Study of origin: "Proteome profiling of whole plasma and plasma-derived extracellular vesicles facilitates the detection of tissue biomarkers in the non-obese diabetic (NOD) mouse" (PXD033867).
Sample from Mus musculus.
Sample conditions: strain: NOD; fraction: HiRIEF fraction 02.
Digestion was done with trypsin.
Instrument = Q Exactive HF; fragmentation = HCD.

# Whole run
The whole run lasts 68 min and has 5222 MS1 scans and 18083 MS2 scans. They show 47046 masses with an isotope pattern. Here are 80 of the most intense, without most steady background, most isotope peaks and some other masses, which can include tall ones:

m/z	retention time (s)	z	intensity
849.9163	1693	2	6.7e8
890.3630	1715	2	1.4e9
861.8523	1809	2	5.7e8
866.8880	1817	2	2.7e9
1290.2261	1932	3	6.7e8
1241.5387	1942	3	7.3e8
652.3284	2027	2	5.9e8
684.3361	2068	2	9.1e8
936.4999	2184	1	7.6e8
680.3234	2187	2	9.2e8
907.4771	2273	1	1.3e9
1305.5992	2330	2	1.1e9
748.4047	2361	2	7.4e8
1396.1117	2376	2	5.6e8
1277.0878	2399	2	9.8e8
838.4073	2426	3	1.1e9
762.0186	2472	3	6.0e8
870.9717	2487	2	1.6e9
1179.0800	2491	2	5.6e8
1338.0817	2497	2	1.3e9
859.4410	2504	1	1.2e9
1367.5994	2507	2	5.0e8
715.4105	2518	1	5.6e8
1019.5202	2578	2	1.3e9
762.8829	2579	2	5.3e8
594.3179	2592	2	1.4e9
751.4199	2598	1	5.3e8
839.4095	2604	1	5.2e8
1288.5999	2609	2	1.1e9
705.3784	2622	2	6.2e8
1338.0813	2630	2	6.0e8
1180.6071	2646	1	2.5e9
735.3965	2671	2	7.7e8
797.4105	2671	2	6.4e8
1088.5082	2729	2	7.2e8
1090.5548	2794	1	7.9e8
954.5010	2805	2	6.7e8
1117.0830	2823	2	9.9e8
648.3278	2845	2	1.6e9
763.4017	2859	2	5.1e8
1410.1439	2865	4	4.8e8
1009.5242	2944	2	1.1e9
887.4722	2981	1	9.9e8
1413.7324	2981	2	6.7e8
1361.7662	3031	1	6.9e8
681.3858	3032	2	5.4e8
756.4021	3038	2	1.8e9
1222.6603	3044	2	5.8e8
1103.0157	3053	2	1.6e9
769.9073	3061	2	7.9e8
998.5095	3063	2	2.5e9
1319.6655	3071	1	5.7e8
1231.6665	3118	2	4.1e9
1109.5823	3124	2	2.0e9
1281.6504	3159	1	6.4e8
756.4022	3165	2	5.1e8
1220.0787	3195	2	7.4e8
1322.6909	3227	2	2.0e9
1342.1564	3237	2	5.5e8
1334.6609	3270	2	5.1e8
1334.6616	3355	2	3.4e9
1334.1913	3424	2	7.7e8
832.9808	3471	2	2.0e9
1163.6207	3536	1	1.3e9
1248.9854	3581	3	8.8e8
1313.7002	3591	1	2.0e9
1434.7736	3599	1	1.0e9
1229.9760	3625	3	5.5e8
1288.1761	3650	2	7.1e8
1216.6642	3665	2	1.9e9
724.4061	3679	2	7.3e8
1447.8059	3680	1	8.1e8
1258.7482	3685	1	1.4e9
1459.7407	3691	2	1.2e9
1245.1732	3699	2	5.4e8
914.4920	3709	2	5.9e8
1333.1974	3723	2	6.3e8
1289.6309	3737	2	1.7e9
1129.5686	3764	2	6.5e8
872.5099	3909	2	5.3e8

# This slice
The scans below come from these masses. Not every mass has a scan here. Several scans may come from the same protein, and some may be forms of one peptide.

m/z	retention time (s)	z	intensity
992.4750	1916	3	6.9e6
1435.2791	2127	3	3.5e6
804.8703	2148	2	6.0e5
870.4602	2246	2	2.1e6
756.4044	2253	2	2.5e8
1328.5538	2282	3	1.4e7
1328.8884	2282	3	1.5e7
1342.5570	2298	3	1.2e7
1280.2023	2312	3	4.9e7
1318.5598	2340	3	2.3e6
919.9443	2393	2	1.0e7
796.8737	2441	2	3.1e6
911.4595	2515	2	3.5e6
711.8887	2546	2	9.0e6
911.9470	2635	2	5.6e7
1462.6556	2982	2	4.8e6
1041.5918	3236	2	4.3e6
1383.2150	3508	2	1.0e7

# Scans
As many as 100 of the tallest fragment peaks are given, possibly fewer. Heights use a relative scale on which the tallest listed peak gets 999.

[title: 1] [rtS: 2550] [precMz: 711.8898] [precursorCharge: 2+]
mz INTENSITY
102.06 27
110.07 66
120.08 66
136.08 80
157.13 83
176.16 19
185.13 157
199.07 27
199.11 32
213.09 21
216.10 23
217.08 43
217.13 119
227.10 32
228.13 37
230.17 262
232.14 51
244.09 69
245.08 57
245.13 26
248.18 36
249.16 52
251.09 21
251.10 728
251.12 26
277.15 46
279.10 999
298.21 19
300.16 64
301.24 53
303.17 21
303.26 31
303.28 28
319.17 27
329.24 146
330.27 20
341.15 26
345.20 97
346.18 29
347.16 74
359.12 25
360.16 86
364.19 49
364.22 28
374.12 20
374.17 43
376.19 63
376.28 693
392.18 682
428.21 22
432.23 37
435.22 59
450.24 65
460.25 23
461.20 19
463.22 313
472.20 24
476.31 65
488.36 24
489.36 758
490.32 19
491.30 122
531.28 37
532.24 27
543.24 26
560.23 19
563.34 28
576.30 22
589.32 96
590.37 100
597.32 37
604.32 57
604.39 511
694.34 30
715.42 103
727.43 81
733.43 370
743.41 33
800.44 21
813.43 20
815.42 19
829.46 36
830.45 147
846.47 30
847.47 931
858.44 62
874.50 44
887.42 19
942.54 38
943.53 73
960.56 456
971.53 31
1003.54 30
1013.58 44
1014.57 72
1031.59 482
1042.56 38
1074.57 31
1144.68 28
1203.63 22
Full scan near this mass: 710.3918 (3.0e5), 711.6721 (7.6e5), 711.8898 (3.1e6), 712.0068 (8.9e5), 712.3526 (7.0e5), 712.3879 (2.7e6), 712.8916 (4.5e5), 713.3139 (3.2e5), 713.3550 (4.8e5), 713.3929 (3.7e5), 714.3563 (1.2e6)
Rank 1: DYIALNEDLK[+229.1629], probability 99%
Interpreted peaks: imm(E) (102.06), imm(Y) (136.08), int IA-CO (157.13), int IA (185.13), int NE-CO (216.10), int ED-CO (217.08), int LN (228.13), whole tag (230.17), int NE (244.09), int ED (245.08), int YI-CO (249.16), a2 (251.10), int YI (277.15), b2 (279.10), int IAL (298.21), int NED (359.12), a3 (364.19), b3-H2O (374.17), y1 (376.28), b3 (392.18), int ALNE (428.21), a4 (435.22), b4 (463.22), int LNED (472.20), y2 (489.36), b5 (576.30), y3 (604.39), y4-H2O (715.42), y4 (733.43), y5-H2O (829.46), y5-NH3 (830.45), y5 (847.47), y6-H2O (942.54), y6-NH3 (943.53), y6 (960.56), y7-H2O (1013.58), y7-NH3 (1014.57), y7 (1031.59), y8 (1144.68)

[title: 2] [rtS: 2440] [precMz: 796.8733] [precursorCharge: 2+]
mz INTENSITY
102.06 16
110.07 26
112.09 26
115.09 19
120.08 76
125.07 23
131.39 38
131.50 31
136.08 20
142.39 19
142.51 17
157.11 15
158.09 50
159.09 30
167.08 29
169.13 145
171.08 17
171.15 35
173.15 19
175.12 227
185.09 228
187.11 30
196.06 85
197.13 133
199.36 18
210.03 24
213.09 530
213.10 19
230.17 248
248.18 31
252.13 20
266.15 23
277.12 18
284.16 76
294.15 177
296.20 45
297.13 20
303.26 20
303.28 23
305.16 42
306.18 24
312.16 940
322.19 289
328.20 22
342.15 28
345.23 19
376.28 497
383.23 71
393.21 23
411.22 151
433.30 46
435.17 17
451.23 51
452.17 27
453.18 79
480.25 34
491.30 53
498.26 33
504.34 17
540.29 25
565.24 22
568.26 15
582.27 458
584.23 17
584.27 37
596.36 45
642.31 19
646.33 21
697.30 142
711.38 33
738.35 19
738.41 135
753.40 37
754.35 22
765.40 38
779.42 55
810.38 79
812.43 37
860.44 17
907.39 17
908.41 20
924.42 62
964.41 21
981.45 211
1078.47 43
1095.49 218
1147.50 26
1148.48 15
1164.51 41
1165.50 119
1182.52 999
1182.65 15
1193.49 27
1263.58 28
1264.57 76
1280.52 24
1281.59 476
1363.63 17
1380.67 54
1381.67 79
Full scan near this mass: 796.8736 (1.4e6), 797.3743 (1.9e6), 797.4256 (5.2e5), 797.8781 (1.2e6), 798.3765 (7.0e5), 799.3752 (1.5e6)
Rank 1: DPVVSNGNLDMEFR, probability 99%
Interpreted peaks: imm(E) (102.06), imm(R-NH3) (112.09), imm(F) (120.08), y1-H2O (157.11), y1-NH3 (158.09), int PV-CO (169.13), y1 (175.12), a2 (185.09), int VS (187.11), int PV (197.13), b2 (213.09), int EF (277.12), a3 (284.16), b3-H2O (294.15), int PVV (296.20), y2-NH3 (305.16), b3 (312.16), y2 (322.19), a4 (383.23), b4-H2O (393.21), b4 (411.22), y3 (451.23), b5-H2O (480.25), b5 (498.26), y4-NH3 (565.24), y4 (582.27), y5 (697.30), y6 (810.38), y7-NH3 (907.39), y7 (924.42), y8-NH3 (964.41), y8 (981.45), y9-NH3 (1078.47), y9 (1095.49), y10-H2O (1164.51), y10-NH3 (1165.50), y10 (1182.52), y11-H2O (1263.58), y11-NH3 (1264.57), y11 (1281.59), y12-NH3 (1363.63), y12 (1380.67), y12 13C (1381.67)

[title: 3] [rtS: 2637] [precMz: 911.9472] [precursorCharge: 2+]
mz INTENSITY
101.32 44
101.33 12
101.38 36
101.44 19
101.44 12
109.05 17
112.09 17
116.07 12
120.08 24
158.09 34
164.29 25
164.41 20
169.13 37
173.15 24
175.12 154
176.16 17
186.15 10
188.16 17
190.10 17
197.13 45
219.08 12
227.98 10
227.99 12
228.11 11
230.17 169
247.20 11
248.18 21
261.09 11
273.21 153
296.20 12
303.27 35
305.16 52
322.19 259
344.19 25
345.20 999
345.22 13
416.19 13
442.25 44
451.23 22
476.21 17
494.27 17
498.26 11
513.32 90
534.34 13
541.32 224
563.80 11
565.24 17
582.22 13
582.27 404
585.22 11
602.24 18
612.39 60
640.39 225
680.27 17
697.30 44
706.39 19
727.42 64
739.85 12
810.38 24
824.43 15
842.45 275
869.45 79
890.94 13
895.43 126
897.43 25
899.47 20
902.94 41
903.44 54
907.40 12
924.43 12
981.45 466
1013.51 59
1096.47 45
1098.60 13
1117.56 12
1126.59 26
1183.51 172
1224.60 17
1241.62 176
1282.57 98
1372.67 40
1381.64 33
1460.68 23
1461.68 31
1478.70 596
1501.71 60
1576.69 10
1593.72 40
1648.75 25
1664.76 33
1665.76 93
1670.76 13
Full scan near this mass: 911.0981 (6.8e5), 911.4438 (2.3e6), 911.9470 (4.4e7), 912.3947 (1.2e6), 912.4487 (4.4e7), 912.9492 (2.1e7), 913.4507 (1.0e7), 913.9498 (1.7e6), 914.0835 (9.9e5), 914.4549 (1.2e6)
Compared with scan 2, this peptide measures about 230.15 Da heavier. Recurring here: that scan's y1, y2, y3, y4, y5, y6, y7 and y8.
Rank 1: [+229.1629]-DPVVSN[+0.9840]GNLDMEFR, probability 99%
Interpreted peaks: imm(R-NH3) (112.09), imm(F) (120.08), y1-NH3 (158.09), int PV-CO (169.13), y1 (175.12), int PV (197.13), whole tag (230.17), int ME (261.09), int PVV (296.20), y2-NH3 (305.16), y2 (322.19), b1 (345.20), b2 (442.25), y3 (451.23), int PVVSN[+0.9840] (498.26), a3 (513.32), b3 (541.32), y4-NH3 (565.24), y4 (582.27), a4 (612.39), b4 (640.39), y5-NH3 (680.27), y5 (697.30), b5 (727.42), y13^2 (739.85), y6 (810.38), b6-H2O (824.43), b6 (842.45), b7 (899.47), precursor-H2O^2 (902.94), precursor-NH3^2 (903.44), y7-NH3 (907.40), y7 (924.43), y8 (981.45), b8 (1013.51), y9 (1096.47), a9 (1098.60), b9 (1126.59), y10 (1183.51), b10-NH3 (1224.60), b10 (1241.62), y11 (1282.57), b11 (1372.67), y12 (1381.64), y13-H2O (1460.68), y13-NH3 (1461.68), y13 (1478.70), b12 (1501.71)

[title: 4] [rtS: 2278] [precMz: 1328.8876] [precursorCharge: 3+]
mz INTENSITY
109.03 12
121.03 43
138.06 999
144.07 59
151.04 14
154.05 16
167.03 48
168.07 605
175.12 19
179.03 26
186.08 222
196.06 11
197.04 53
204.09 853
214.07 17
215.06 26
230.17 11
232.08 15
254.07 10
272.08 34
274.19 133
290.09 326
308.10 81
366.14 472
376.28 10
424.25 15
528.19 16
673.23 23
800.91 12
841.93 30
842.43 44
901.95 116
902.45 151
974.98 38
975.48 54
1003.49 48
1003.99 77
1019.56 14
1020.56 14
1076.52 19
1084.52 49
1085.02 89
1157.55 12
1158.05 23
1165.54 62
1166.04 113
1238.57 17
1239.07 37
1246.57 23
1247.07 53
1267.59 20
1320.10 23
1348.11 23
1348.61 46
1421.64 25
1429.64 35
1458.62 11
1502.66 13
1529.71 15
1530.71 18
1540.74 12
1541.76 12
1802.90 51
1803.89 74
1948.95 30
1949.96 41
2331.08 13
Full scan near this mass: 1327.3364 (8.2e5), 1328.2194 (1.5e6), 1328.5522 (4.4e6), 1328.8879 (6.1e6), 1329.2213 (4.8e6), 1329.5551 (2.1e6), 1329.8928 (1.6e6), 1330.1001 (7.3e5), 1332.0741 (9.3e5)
Rank 1: [+229.1629]-GHFYYN[+2382.8202]ISDVR picked at isotope +2, probability 90%
Interpreted peaks: ox HexNAc fragment (138.06), ox HexNAc fragment (144.07), ox HexNAc-2H2O (168.07), y1 (175.12), ox HexNAc-H2O (186.08), ox HexNAc (204.09), whole tag (230.17), y2 (274.19), ox NeuGc-H2O (290.09), ox NeuGc (308.10), ox HexHexNAc (366.14), b2 (424.25), ox Hex2HexNAc (528.19), Y1^2 (901.95), Y1^2 13C (902.45), Y1+Fuc^2 (974.98), Y1+Fuc^2 13C (975.48), Y2^2 (1003.49), Y2^2 13C (1003.99), Y2+Fuc^2 (1076.52), Y3^2 (1084.52), Y3^2 13C (1085.02), Y4^2 (1165.54), Y4^2 13C (1166.04), Y5^2 (1246.57), Y5^2 13C (1247.07), Y1 (1802.90), Y1 13C (1803.89), Y1+Fuc (1948.95), Y1+Fuc 13C (1949.96)

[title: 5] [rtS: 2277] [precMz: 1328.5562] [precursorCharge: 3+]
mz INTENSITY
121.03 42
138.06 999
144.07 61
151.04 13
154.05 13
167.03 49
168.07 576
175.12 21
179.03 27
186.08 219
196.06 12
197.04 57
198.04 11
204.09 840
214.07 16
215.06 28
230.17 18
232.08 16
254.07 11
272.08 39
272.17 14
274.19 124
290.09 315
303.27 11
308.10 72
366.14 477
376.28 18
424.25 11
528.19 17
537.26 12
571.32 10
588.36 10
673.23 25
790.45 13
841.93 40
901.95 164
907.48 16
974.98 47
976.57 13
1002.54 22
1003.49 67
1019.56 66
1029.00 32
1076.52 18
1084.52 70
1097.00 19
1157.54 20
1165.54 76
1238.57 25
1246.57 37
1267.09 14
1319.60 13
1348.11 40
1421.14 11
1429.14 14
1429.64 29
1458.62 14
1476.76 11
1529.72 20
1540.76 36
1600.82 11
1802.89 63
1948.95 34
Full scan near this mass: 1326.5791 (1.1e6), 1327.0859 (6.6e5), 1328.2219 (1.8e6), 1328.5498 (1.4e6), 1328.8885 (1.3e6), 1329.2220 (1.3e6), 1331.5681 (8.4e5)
Rank 1: [+229.1629]-GHFYYN[+2382.8202]ISDVR picked at isotope +1, probability 90%
Interpreted peaks: ox HexNAc fragment (138.06), ox HexNAc fragment (144.07), ox HexNAc-2H2O (168.07), y1 (175.12), ox HexNAc-H2O (186.08), ox HexNAc (204.09), whole tag (230.17), y2 (274.19), ox NeuGc-H2O (290.09), ox NeuGc (308.10), ox HexHexNAc (366.14), b2 (424.25), ox Hex2HexNAc (528.19), b3 (571.32), Y1^2 (901.95), Y1+Fuc^2 (974.98), Y2^2 (1003.49), Y2+Fuc^2 (1076.52), Y3^2 (1084.52), Y4^2 (1165.54), Y5^2 (1246.57), Y1 (1802.89), Y1+Fuc (1948.95)

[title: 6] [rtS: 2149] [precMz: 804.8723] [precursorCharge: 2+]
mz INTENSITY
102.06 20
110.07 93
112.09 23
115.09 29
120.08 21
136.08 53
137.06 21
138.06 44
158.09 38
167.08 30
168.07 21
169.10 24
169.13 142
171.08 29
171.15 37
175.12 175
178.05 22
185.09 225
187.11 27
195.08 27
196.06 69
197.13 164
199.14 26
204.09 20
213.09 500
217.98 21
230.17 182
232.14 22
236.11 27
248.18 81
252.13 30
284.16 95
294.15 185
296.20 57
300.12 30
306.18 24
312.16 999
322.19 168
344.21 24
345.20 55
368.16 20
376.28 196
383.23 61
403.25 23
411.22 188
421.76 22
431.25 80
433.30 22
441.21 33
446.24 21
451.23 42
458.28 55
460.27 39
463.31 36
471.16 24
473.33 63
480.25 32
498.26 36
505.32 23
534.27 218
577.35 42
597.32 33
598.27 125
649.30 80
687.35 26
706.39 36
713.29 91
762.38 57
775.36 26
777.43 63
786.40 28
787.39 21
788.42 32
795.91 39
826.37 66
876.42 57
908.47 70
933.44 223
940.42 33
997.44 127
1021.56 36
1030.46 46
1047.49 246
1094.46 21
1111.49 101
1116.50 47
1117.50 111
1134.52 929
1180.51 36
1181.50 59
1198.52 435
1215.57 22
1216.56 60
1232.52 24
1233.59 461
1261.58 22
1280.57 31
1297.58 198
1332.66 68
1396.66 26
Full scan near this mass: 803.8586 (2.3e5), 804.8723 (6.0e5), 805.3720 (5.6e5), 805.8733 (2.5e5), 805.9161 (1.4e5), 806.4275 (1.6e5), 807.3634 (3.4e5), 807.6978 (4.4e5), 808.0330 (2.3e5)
Compared with scan 2, this peptide measures about 16.00 Da heavier. Recurring here: that scan's b2, b3, b4, b5, y1, y2 and y3. Shifted by that mass: scan 2's y4 to 598.27, y5 to 713.29, y6 to 826.37, y7 to 940.42, y8 to 997.44.
Rank 1: DPVVSNGNLDM[+15.9949]EFR, probability 99%
Interpreted peaks: imm(E) (102.06), imm(R-NH3) (112.09), imm(F) (120.08), y1-NH3 (158.09), int VS-H2O (169.10), int PV-CO (169.13), int VV-CO (171.15), y1 (175.12), a2 (185.09), int VS (187.11), b2-H2O (195.08), int PV (197.13), int VV (199.14), b2 (213.09), a3 (284.16), b3-H2O (294.15), int PVV (296.20), b3 (312.16), y2 (322.19), a4 (383.23), b4 (411.22), y3 (451.23), b5-H2O (480.25), b5 (498.26), y4-CH4SO (534.27), y4 (598.27), y11^2 (649.30), y5 (713.29), y6-CH4SO (762.38), y6 (826.37), y7-CH4SO (876.42), y8-CH4SO (933.44), y7 (940.42), y8 (997.44), y9-CH4SO (1047.49), y9-NH3 (1094.46), y9 (1111.49), y10-CH4SO (1134.52), y10-H2O (1180.51), y10-NH3 (1181.50), y10 (1198.52), y11-CH4SO (1233.59), y11-NH3 (1280.57), y11 (1297.58), y12-CH4SO (1332.66), y12 (1396.66)

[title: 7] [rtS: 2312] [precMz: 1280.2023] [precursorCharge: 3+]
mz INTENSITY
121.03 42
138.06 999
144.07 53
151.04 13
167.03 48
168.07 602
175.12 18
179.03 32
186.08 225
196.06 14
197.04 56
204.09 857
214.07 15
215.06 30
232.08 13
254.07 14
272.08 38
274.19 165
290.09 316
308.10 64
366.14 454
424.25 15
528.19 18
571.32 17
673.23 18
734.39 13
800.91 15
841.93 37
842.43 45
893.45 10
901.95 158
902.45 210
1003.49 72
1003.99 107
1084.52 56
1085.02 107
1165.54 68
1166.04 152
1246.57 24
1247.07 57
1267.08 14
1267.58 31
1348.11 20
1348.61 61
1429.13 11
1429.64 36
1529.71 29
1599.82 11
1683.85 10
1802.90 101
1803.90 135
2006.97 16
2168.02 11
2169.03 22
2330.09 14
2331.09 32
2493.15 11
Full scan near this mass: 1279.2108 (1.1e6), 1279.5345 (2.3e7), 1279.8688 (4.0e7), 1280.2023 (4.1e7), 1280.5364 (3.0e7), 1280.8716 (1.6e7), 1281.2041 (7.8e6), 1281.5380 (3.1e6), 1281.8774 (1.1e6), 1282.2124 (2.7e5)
Rank 1: [+229.1629]-GHFYYN[+2236.7623]ISDVR picked at isotope +2, probability 90%
Interpreted peaks: ox HexNAc fragment (138.06), ox HexNAc fragment (144.07), ox HexNAc-2H2O (168.07), y1 (175.12), ox HexNAc-H2O (186.08), ox HexNAc (204.09), y2 (274.19), ox NeuGc-H2O (290.09), ox NeuGc (308.10), ox HexHexNAc (366.14), b2 (424.25), ox Hex2HexNAc (528.19), b3 (571.32), b4 (734.39), Y1^2 (901.95), Y1^2 13C (902.45), Y2^2 (1003.49), Y2^2 13C (1003.99), Y3^2 (1084.52), Y3^2 13C (1085.02), Y4^2 (1165.54), Y4^2 13C (1166.04), Y5^2 (1246.57), Y5^2 13C (1247.07), Y0 (1599.82), Y1 (1802.90), Y1 13C (1803.90), Y3 (2168.02), Y3 13C (2169.03), Y4 (2330.09), Y4 13C (2331.09)

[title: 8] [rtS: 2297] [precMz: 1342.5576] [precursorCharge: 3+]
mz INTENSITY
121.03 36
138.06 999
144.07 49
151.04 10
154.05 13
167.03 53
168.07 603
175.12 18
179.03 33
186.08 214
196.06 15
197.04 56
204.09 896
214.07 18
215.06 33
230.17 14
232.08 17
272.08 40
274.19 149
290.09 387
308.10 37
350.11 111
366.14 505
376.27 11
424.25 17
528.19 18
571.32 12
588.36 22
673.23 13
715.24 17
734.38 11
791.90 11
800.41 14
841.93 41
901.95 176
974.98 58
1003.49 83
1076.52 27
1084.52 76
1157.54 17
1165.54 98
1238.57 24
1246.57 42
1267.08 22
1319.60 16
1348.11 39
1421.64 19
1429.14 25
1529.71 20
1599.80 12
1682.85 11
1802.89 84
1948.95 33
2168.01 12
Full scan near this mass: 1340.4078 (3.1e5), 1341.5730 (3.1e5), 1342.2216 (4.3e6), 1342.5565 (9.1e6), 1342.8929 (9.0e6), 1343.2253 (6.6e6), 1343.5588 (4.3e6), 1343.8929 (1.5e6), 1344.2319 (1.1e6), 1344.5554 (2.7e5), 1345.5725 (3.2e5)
Rank 1: [+229.1629]-GHFYYN[+2423.8467]ISDVR picked at isotope +2, probability 90%
Interpreted peaks: ox HexNAc fragment (138.06), ox HexNAc fragment (144.07), ox HexNAc-2H2O (168.07), y1 (175.12), ox HexNAc-H2O (186.08), ox HexNAc (204.09), whole tag (230.17), y2 (274.19), ox NeuGc-H2O (290.09), ox NeuGc (308.10), ox HexHexNAc (366.14), b2 (424.25), ox Hex2HexNAc (528.19), b3 (571.32), b4 (734.38), Y0^2 (800.41), Y1^2 (901.95), Y1+Fuc^2 (974.98), Y2^2 (1003.49), Y2+Fuc^2 (1076.52), Y3^2 (1084.52), Y4^2 (1165.54), Y5^2 (1246.57), Y0 (1599.80), Y1 (1802.89), Y1+Fuc (1948.95), Y3 (2168.01)

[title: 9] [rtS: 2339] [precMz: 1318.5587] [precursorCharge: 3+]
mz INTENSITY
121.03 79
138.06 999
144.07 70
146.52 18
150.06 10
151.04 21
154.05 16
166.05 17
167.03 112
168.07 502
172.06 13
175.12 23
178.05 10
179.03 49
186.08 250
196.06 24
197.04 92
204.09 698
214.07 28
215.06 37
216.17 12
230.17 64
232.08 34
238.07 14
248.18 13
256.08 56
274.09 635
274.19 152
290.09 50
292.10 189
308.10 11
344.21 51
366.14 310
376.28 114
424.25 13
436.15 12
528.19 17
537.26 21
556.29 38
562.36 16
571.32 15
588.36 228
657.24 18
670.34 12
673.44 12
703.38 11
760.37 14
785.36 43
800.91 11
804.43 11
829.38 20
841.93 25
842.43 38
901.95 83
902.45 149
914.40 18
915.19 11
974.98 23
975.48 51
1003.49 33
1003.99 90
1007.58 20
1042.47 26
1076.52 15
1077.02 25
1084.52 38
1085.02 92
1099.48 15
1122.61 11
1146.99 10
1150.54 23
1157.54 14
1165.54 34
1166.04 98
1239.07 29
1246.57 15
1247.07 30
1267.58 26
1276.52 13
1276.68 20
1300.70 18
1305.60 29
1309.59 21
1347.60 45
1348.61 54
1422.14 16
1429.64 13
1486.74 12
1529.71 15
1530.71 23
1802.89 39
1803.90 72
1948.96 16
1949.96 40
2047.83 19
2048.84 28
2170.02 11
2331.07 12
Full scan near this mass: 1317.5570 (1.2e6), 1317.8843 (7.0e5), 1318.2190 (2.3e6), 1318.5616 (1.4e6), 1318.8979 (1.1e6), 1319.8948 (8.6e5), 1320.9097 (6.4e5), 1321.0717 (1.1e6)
Rank 1: [+229.1629]-GHFYYNISDVR plus an N-glycan near 2353 Da; its composition is open, taking the precursor as the M+1 isotope peak, probability 90%
Interpreted peaks: ox HexNAc fragment (138.06), ox HexNAc fragment (144.07), ox HexNAc-2H2O (168.07), y1 (175.12), ox HexNAc-H2O (186.08), ox HexNAc (204.09), whole tag (230.17), y2 (274.19), ox HexHexNAc (366.14), b2 (424.25), ox Hex2HexNAc (528.19), b3 (571.32), y6 (703.38), Y1^2 (901.95), Y1^2 13C (902.45), Y2^2 (1003.49), Y3^2 (1084.52), Y3^2 13C (1085.02), Y4^2 (1165.54), Y5^2 (1246.57), Y5^2 13C (1247.07), b9-NH3 (1309.59), Y1 (1802.89), Y1 13C (1803.90)

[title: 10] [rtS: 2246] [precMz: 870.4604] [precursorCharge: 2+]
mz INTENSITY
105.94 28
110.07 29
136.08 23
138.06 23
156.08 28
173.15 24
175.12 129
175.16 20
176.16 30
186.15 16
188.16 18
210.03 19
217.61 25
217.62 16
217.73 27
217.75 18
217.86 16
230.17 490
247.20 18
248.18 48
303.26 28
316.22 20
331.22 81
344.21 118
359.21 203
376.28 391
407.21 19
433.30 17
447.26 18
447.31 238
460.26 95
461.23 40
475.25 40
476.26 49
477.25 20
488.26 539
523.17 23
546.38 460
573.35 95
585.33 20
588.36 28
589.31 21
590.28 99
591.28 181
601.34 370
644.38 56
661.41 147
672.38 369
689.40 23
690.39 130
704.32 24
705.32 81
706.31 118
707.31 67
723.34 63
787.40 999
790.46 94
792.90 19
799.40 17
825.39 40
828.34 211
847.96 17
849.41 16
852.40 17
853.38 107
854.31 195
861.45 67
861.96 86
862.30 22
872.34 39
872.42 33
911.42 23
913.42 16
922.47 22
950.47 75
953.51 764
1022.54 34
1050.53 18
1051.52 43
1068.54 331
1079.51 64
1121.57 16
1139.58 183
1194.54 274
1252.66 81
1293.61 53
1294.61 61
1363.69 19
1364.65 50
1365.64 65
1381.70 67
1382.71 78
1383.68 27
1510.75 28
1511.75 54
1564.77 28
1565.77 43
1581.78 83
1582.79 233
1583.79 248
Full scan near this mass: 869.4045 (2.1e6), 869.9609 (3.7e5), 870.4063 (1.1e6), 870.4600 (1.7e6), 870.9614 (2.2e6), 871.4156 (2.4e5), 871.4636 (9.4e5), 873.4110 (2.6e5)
Rank 1: [+229.1629]-EEIAN[+0.9840]YEDVAK[+229.1629], probability 99%
Interpreted peaks: imm(Y) (136.08), whole tag (230.17), a1 (331.22), b1 (359.21), y1 (376.28), y2 (447.31), a2 (460.26), b2 (488.26), int N[+0.9840]YED (523.17), y3 (546.38), a3 (573.35), b3 (601.34), y4-NH3 (644.38), y4 (661.41), b4 (672.38), b5 (787.40), y5 (790.46), precursor-H2O^2 (861.45), precursor-H2O^2 13C (861.96), a6 (922.47), b6 (950.47), y6 (953.51), y7-H2O (1050.53), y7-NH3 (1051.52), y7 (1068.54), b7 (1079.51), y8-H2O (1121.57), y8 (1139.58), b8 (1194.54), y9 (1252.66), b9 (1293.61), b9 13C (1294.61), y10-H2O (1363.69), b10 (1364.65), b10 13C (1365.64), y10 (1381.70), y10 13C (1382.71)

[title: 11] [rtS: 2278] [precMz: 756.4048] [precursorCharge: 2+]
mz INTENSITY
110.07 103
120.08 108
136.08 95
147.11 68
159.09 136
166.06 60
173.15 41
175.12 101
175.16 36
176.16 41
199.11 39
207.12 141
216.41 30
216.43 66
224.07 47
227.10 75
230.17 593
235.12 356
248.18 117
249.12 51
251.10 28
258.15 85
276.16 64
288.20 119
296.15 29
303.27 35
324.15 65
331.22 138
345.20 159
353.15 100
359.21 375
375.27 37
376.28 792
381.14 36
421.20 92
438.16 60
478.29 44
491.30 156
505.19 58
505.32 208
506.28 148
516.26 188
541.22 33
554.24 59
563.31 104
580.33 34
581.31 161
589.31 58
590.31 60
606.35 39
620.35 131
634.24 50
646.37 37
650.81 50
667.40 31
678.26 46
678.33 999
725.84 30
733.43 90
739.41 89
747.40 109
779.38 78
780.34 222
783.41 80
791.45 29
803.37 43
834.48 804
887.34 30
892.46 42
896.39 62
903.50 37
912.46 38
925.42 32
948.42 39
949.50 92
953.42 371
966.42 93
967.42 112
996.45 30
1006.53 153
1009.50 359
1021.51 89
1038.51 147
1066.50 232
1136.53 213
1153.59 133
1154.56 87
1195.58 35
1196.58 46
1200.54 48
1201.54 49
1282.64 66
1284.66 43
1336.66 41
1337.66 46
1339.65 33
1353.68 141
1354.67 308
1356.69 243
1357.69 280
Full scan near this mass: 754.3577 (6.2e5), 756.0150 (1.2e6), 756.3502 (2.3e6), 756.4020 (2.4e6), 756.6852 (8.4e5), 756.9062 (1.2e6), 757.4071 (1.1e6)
Rank 1: [+229.1629]-EFGN[+0.9840]TLEDK[+229.1629], probability 99%
Interpreted peaks: imm(F) (120.08), whole tag (230.17), a1 (331.22), b1 (359.21), y1 (376.28), a2 (478.29), y2 (491.30), b2 (506.28), b3 (563.31), y3 (620.35), b4 (678.33), y4 (733.43), precursor-H2O^2 (747.40), b5 (779.38), y5 (834.48), b6 (892.46), y6 (949.50), y7 (1006.53), b7 (1021.51), b8 (1136.53), y8 (1153.59)

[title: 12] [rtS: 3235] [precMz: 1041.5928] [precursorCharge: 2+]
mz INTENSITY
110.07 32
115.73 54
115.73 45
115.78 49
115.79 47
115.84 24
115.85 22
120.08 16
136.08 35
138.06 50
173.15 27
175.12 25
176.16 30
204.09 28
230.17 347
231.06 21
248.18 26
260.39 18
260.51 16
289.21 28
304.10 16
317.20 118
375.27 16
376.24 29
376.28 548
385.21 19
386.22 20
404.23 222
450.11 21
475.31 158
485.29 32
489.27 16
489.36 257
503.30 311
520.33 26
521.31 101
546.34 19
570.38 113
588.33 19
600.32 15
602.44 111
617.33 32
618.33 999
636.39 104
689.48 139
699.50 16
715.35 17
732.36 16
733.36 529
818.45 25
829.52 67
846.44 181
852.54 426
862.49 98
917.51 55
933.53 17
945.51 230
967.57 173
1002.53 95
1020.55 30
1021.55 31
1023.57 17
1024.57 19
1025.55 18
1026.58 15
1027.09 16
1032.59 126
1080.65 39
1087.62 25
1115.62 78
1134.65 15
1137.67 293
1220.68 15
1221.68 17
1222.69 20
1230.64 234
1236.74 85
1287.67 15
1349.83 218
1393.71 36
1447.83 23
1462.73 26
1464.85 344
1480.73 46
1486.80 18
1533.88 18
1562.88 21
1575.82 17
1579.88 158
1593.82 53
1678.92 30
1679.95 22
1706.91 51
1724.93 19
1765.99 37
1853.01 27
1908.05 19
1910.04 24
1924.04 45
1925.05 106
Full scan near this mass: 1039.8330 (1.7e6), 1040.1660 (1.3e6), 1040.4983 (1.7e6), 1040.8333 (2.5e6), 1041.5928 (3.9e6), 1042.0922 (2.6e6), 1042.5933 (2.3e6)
Rank 1: [+229.1629]-SSVDDLVGIDYSLLK[+229.1629], probability 99%
Interpreted peaks: imm(Y) (136.08), whole tag (230.17), int DD (231.06), a1 (289.21), b1 (317.20), a2 (376.24), y1 (376.28), int DLVG (385.21), b2-H2O (386.22), b2 (404.23), a3 (475.31), b3-H2O (485.29), y2 (489.36), b3 (503.30), b4-H2O (600.32), y3 (602.44), b4 (618.33), y4 (689.48), b5-H2O (715.35), b5 (733.36), a6 (818.45), b6 (846.44), y5 (852.54), a7 (917.51), b7 (945.51), y6 (967.57), b8 (1002.53), precursor-H2O^2 (1032.59), y7 (1080.65), a9 (1087.62), b9 (1115.62), y8 (1137.67), b10 (1230.64), y9 (1236.74), y10 (1349.83), b11 (1393.71), y11-NH3 (1447.83), b12-H2O (1462.73), y11 (1464.85), b12 (1480.73), b13-H2O (1575.82), y12 (1579.88), b13 (1593.82), b14 (1706.91), y14 (1765.99)

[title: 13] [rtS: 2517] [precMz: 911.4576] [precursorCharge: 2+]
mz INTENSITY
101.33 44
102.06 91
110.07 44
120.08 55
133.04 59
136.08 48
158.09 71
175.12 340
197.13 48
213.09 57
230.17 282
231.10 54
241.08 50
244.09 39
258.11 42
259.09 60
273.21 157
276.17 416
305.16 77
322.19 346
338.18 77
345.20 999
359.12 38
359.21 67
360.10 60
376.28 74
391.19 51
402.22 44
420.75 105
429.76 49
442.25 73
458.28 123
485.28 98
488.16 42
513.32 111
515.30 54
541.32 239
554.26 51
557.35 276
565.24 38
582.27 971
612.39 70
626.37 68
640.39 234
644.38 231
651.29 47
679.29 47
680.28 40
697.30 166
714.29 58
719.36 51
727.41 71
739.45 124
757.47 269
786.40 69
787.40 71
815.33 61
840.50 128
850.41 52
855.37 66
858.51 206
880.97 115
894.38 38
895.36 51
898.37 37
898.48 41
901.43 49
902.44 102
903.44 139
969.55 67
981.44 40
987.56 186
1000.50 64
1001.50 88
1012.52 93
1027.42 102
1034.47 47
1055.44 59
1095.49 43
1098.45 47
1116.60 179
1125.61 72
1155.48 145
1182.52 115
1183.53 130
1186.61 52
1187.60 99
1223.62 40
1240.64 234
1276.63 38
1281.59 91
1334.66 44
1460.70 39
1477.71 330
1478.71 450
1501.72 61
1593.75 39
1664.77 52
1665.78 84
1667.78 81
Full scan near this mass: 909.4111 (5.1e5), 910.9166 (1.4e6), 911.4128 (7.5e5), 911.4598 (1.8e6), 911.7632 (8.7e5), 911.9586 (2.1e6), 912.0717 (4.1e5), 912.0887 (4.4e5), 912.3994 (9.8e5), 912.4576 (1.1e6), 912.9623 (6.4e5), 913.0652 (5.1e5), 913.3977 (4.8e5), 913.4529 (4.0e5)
Compared with scan 2, this peptide measures about 229.17 Da heavier. Recurring here: scan 2's y1, y2, y4, y5, y8, y9, y10 and y11. Shifted by that mass: that scan's b2 to 442.25, b3 to 541.32, b4 to 640.39, b5 to 727.41.
Rank 1: [+229.1629]-DPVVSNGNLDMEFR, probability 99%
Interpreted peaks: imm(E) (102.06), imm(F) (120.08), y1-NH3 (158.09), y1 (175.12), int PV (197.13), whole tag (230.17), y2-NH3 (305.16), y2 (322.19), b1 (345.20), b2 (442.25), a3 (513.32), b3 (541.32), y4-NH3 (565.24), y4 (582.27), a4 (612.39), b4 (640.39), y5-H2O (679.29), y5-NH3 (680.28), y5 (697.30), b5 (727.41), b7 (898.48), y8 (981.44), b8 (1012.52), y9 (1095.49), b9 (1125.61), y10 (1182.52), y10 13C (1183.53), b10-NH3 (1223.62), b10 (1240.64), y11 (1281.59), y13 (1477.71), y13 13C (1478.71)

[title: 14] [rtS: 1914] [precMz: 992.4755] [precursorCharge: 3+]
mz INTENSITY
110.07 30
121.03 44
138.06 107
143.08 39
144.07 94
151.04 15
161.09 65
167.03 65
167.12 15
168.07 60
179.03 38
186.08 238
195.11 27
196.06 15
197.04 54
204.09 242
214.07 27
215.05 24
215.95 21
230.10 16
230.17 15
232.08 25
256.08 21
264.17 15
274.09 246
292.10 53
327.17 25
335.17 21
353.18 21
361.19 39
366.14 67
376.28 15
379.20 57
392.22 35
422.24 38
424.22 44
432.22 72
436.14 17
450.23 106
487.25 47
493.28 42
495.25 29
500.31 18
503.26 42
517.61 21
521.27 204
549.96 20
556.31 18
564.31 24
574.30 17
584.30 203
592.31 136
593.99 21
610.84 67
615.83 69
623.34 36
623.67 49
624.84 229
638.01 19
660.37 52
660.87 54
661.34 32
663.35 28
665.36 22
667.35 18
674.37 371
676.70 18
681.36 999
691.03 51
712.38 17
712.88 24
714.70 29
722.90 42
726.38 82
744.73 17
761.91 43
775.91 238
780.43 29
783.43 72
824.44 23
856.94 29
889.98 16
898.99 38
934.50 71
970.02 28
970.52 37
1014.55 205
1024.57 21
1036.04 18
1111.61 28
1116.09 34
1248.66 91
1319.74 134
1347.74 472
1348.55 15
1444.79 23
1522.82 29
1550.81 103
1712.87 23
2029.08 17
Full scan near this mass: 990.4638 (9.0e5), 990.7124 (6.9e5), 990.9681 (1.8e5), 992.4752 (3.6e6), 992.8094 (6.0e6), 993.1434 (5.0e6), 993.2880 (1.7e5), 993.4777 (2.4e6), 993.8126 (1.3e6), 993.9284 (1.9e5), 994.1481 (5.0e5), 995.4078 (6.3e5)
Rank 1: [+229.1629]-NRPADVAASHVPPPSAAAA, carrying O-linked sugar of composition HexNAc1Hex1NeuAc2 (+947.323 Da) at an undetermined site, probability 90%
Interpreted peaks: imm(H) (110.07), ox HexNAc fragment (138.06), y2-H2O (143.08), ox HexNAc fragment (144.07), y2 (161.09), int PP-CO (167.12), ox HexNAc-2H2O (168.07), ox HexNAc-H2O (186.08), int PP (195.11), ox HexNAc (204.09), whole tag (230.17), ox NeuAc-H2O (274.09), ox NeuAc (292.10), int PSAA (327.17), int PPSA (353.18), ox HexHexNAc (366.14), int PPPS (379.20), b5^2 (392.22), int PPSAA (424.22), int PPPSA (450.23), y6 (487.25), int PPSAAA (495.25), b2 (500.31), int PPPSAA (521.27), b9^2 (556.31), y7 (584.30), b10-H2O^2 (615.83), y14^2 (623.34), b10^2 (624.84), y8-H2O (663.35), b11-H2O^2 (665.36), b11^2 (674.37), Y0^3 (676.70), y8 (681.36), b12^2 (722.90), y9 (780.43), b5 (783.43), b16-H2O^2 (889.98), b16^2 (898.99), b17^2 (934.50), b18^2 (970.02), b18^2 13C (970.52), Y0^2 (1014.55), b8 (1024.57), b9 (1111.61), Y1^2 (1116.09), b10 (1248.66), a11 (1319.74), b11 (1347.74), b12 (1444.79)

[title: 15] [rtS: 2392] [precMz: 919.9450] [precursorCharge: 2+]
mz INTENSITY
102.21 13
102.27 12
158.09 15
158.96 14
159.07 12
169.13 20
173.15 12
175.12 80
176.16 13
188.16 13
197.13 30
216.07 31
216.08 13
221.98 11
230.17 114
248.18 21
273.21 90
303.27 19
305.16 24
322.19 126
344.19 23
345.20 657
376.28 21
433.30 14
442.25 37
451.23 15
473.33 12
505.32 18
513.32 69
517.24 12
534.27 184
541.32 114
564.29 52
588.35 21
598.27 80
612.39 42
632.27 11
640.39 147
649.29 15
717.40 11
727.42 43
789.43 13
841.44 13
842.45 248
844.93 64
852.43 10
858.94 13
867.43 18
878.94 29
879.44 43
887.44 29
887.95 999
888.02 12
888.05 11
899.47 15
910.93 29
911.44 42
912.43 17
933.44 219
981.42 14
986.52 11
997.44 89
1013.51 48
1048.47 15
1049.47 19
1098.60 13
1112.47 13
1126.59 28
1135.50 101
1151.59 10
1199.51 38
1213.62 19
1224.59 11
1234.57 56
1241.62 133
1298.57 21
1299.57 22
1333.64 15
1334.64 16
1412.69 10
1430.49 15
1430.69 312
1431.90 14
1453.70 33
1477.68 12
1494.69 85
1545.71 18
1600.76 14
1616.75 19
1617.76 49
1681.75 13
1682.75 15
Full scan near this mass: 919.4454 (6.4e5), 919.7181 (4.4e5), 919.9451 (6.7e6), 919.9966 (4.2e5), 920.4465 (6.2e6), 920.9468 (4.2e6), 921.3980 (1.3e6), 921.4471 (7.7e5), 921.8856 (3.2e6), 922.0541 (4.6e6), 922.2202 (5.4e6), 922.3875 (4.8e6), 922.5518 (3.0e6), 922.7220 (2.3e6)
Relative to scan 3, this peptide measures about 16.00 Da heavier. The peaks in common include scan 3's b6, b7, b8, b9, b10, y1, y2 and y3. Moved by the same mass: that scan's y4 to 598.27, y8 to 997.44, y9 to 1112.47, y10 to 1199.51, y11 to 1298.57.
Rank 1: [+229.1629]-DPVVSN[+0.9840]GNLDM[+15.9949]EFR, probability 99%
Interpreted peaks: y1-NH3 (158.09), int PV-CO (169.13), y1 (175.12), int PV (197.13), whole tag (230.17), y2-NH3 (305.16), y2 (322.19), b1 (345.20), b2 (442.25), y3 (451.23), a3 (513.32), y4-CH4SO (534.27), b3 (541.32), y4 (598.27), a4 (612.39), b4 (640.39), y5-CH4SO (649.29), b5 (727.42), b6 (842.45), precursor-CH4SO^2 (887.95), b7 (899.47), precursor-H2O^2 (910.93), precursor-H2O^2 13C (911.44), y8-CH4SO (933.44), y8 (997.44), b8 (1013.51), y9-CH4SO (1048.47), y9-CH4SO 13C (1049.47), a9 (1098.60), y9 (1112.47), b9 (1126.59), y10-CH4SO (1135.50), y10 (1199.51), a10 (1213.62), b10-NH3 (1224.59), y11-CH4SO (1234.57), b10 (1241.62), y11 (1298.57), y11 13C (1299.57), y12-CH4SO (1333.64), y12-CH4SO 13C (1334.64), y13-CH4SO (1430.69), b12-CH4SO (1453.70), y13 (1494.69)

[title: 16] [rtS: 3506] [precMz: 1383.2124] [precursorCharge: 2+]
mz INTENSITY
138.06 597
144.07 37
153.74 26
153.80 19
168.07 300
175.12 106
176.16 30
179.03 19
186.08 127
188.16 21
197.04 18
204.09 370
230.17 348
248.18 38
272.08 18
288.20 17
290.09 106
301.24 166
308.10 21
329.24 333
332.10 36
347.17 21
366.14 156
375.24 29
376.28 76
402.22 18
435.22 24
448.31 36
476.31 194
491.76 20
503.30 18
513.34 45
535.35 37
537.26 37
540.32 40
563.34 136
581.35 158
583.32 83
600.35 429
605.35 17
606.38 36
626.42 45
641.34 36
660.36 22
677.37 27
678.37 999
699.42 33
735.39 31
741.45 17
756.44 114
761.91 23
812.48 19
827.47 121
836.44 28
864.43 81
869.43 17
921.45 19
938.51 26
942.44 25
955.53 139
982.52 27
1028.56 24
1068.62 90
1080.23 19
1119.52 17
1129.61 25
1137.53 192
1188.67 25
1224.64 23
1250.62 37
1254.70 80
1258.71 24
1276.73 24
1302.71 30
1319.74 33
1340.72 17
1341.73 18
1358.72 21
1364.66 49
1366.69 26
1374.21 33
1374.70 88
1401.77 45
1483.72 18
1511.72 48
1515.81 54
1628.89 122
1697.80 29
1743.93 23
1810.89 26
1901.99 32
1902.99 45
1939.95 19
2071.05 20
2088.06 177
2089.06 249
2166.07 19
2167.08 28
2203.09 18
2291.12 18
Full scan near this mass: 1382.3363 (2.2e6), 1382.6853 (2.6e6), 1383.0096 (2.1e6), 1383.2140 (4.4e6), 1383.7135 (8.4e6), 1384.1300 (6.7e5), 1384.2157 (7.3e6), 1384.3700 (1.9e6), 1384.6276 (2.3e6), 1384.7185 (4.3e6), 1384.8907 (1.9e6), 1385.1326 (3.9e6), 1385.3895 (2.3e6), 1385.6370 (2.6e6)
Rank 1: [+229.1629]-VFSN[+0.9840]GEGTDINFWIQAGVPGASLR, probability 99%
Interpreted peaks: y1 (175.12), whole tag (230.17), y2 (288.20), a1 (301.24), b1 (329.24), y3 (375.24), a2 (448.31), b2 (476.31), y5 (503.30), a3 (535.35), b3 (563.34), y6-NH3 (583.32), y6 (600.35), b4-H2O (660.36), b4 (678.37), y7 (699.42), b5 (735.39), y8 (756.44), y9 (827.47), a6 (836.44), b6 (864.43), b7 (921.45), y10-NH3 (938.51), y10 (955.53), y11 (1068.62), b9-H2O (1119.52), b9 (1137.53), b10 (1250.62), y12 (1254.70), b11 (1364.66), precursor-H2O^2 (1374.21), precursor-NH3^2 (1374.70), y13 (1401.77), a12 (1483.72), b12 (1511.72), y14 (1515.81), y15 (1628.89), b13 (1697.80), y16 (1743.93), b14 (1810.89), y18 (1901.99), y18 13C (1902.99), y20 (2088.06), y20 13C (2089.06), b18 (2166.07), b18 13C (2167.08), y21 (2203.09)

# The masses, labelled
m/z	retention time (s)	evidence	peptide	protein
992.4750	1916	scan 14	[+229.1629]-NRPADVAASHVPPPSAAAA and O-linked sugar of composition HexNAc1Hex1NeuAc2 (+947.323 Da), position not fixed by the fragments	Pltp
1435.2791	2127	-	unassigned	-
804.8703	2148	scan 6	DPVVSNGNLDM[+15.9949]EFR	Pltp
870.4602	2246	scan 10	[+229.1629]-EEIAN[+0.9840]YEDVAK[+229.1629]	Cpq
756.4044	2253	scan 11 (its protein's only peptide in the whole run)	[+229.1629]-EFGN[+0.9840]TLEDK[+229.1629]	Apoc1 (rests on one peptide)
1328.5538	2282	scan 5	[+229.1629]-GHFYYN[+2382.8202]ISDVR picked at isotope +1	Pltp
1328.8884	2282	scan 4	[+229.1629]-GHFYYN[+2382.8202]ISDVR picked at isotope +2	Pltp
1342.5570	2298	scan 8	[+229.1629]-GHFYYN[+2423.8467]ISDVR picked at isotope +2	Pltp
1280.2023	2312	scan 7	[+229.1629]-GHFYYN[+2236.7623]ISDVR picked at isotope +2	Pltp
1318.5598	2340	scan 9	[+229.1629]-GHFYYNISDVR plus an N-glycan near 2353 Da; its composition is open, taking the precursor as the M+1 isotope peak	Pltp
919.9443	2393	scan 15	[+229.1629]-DPVVSN[+0.9840]GNLDM[+15.9949]EFR	Pltp
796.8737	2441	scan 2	DPVVSNGNLDMEFR	Pltp
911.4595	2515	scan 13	[+229.1629]-DPVVSNGNLDMEFR	Pltp
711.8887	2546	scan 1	DYIALNEDLK[+229.1629]	H2-Q10 (or a close relative)
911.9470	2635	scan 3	[+229.1629]-DPVVSN[+0.9840]GNLDMEFR	Pltp
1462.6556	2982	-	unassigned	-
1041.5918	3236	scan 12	[+229.1629]-SSVDDLVGIDYSLLK[+229.1629]	Pltp
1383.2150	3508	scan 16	[+229.1629]-VFSN[+0.9840]GEGTDINFWIQAGVPGASLR	Cpq

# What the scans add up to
- Scans 2, 3, 4, 5, 6, 7, 8, 9, 12, 13, 14 and 15: 4 peptides of Phospholipid transfer protein (Pltp, P55065). These scans cover residues 59-69, 207-235 and 475-493 of its 493 residues.
- Scans 10 and 16: 2 peptides of Carboxypeptidase Q (Cpq, Q9WVJ3). These scans cover residues 36-46 and 398-421 of its 470 residues.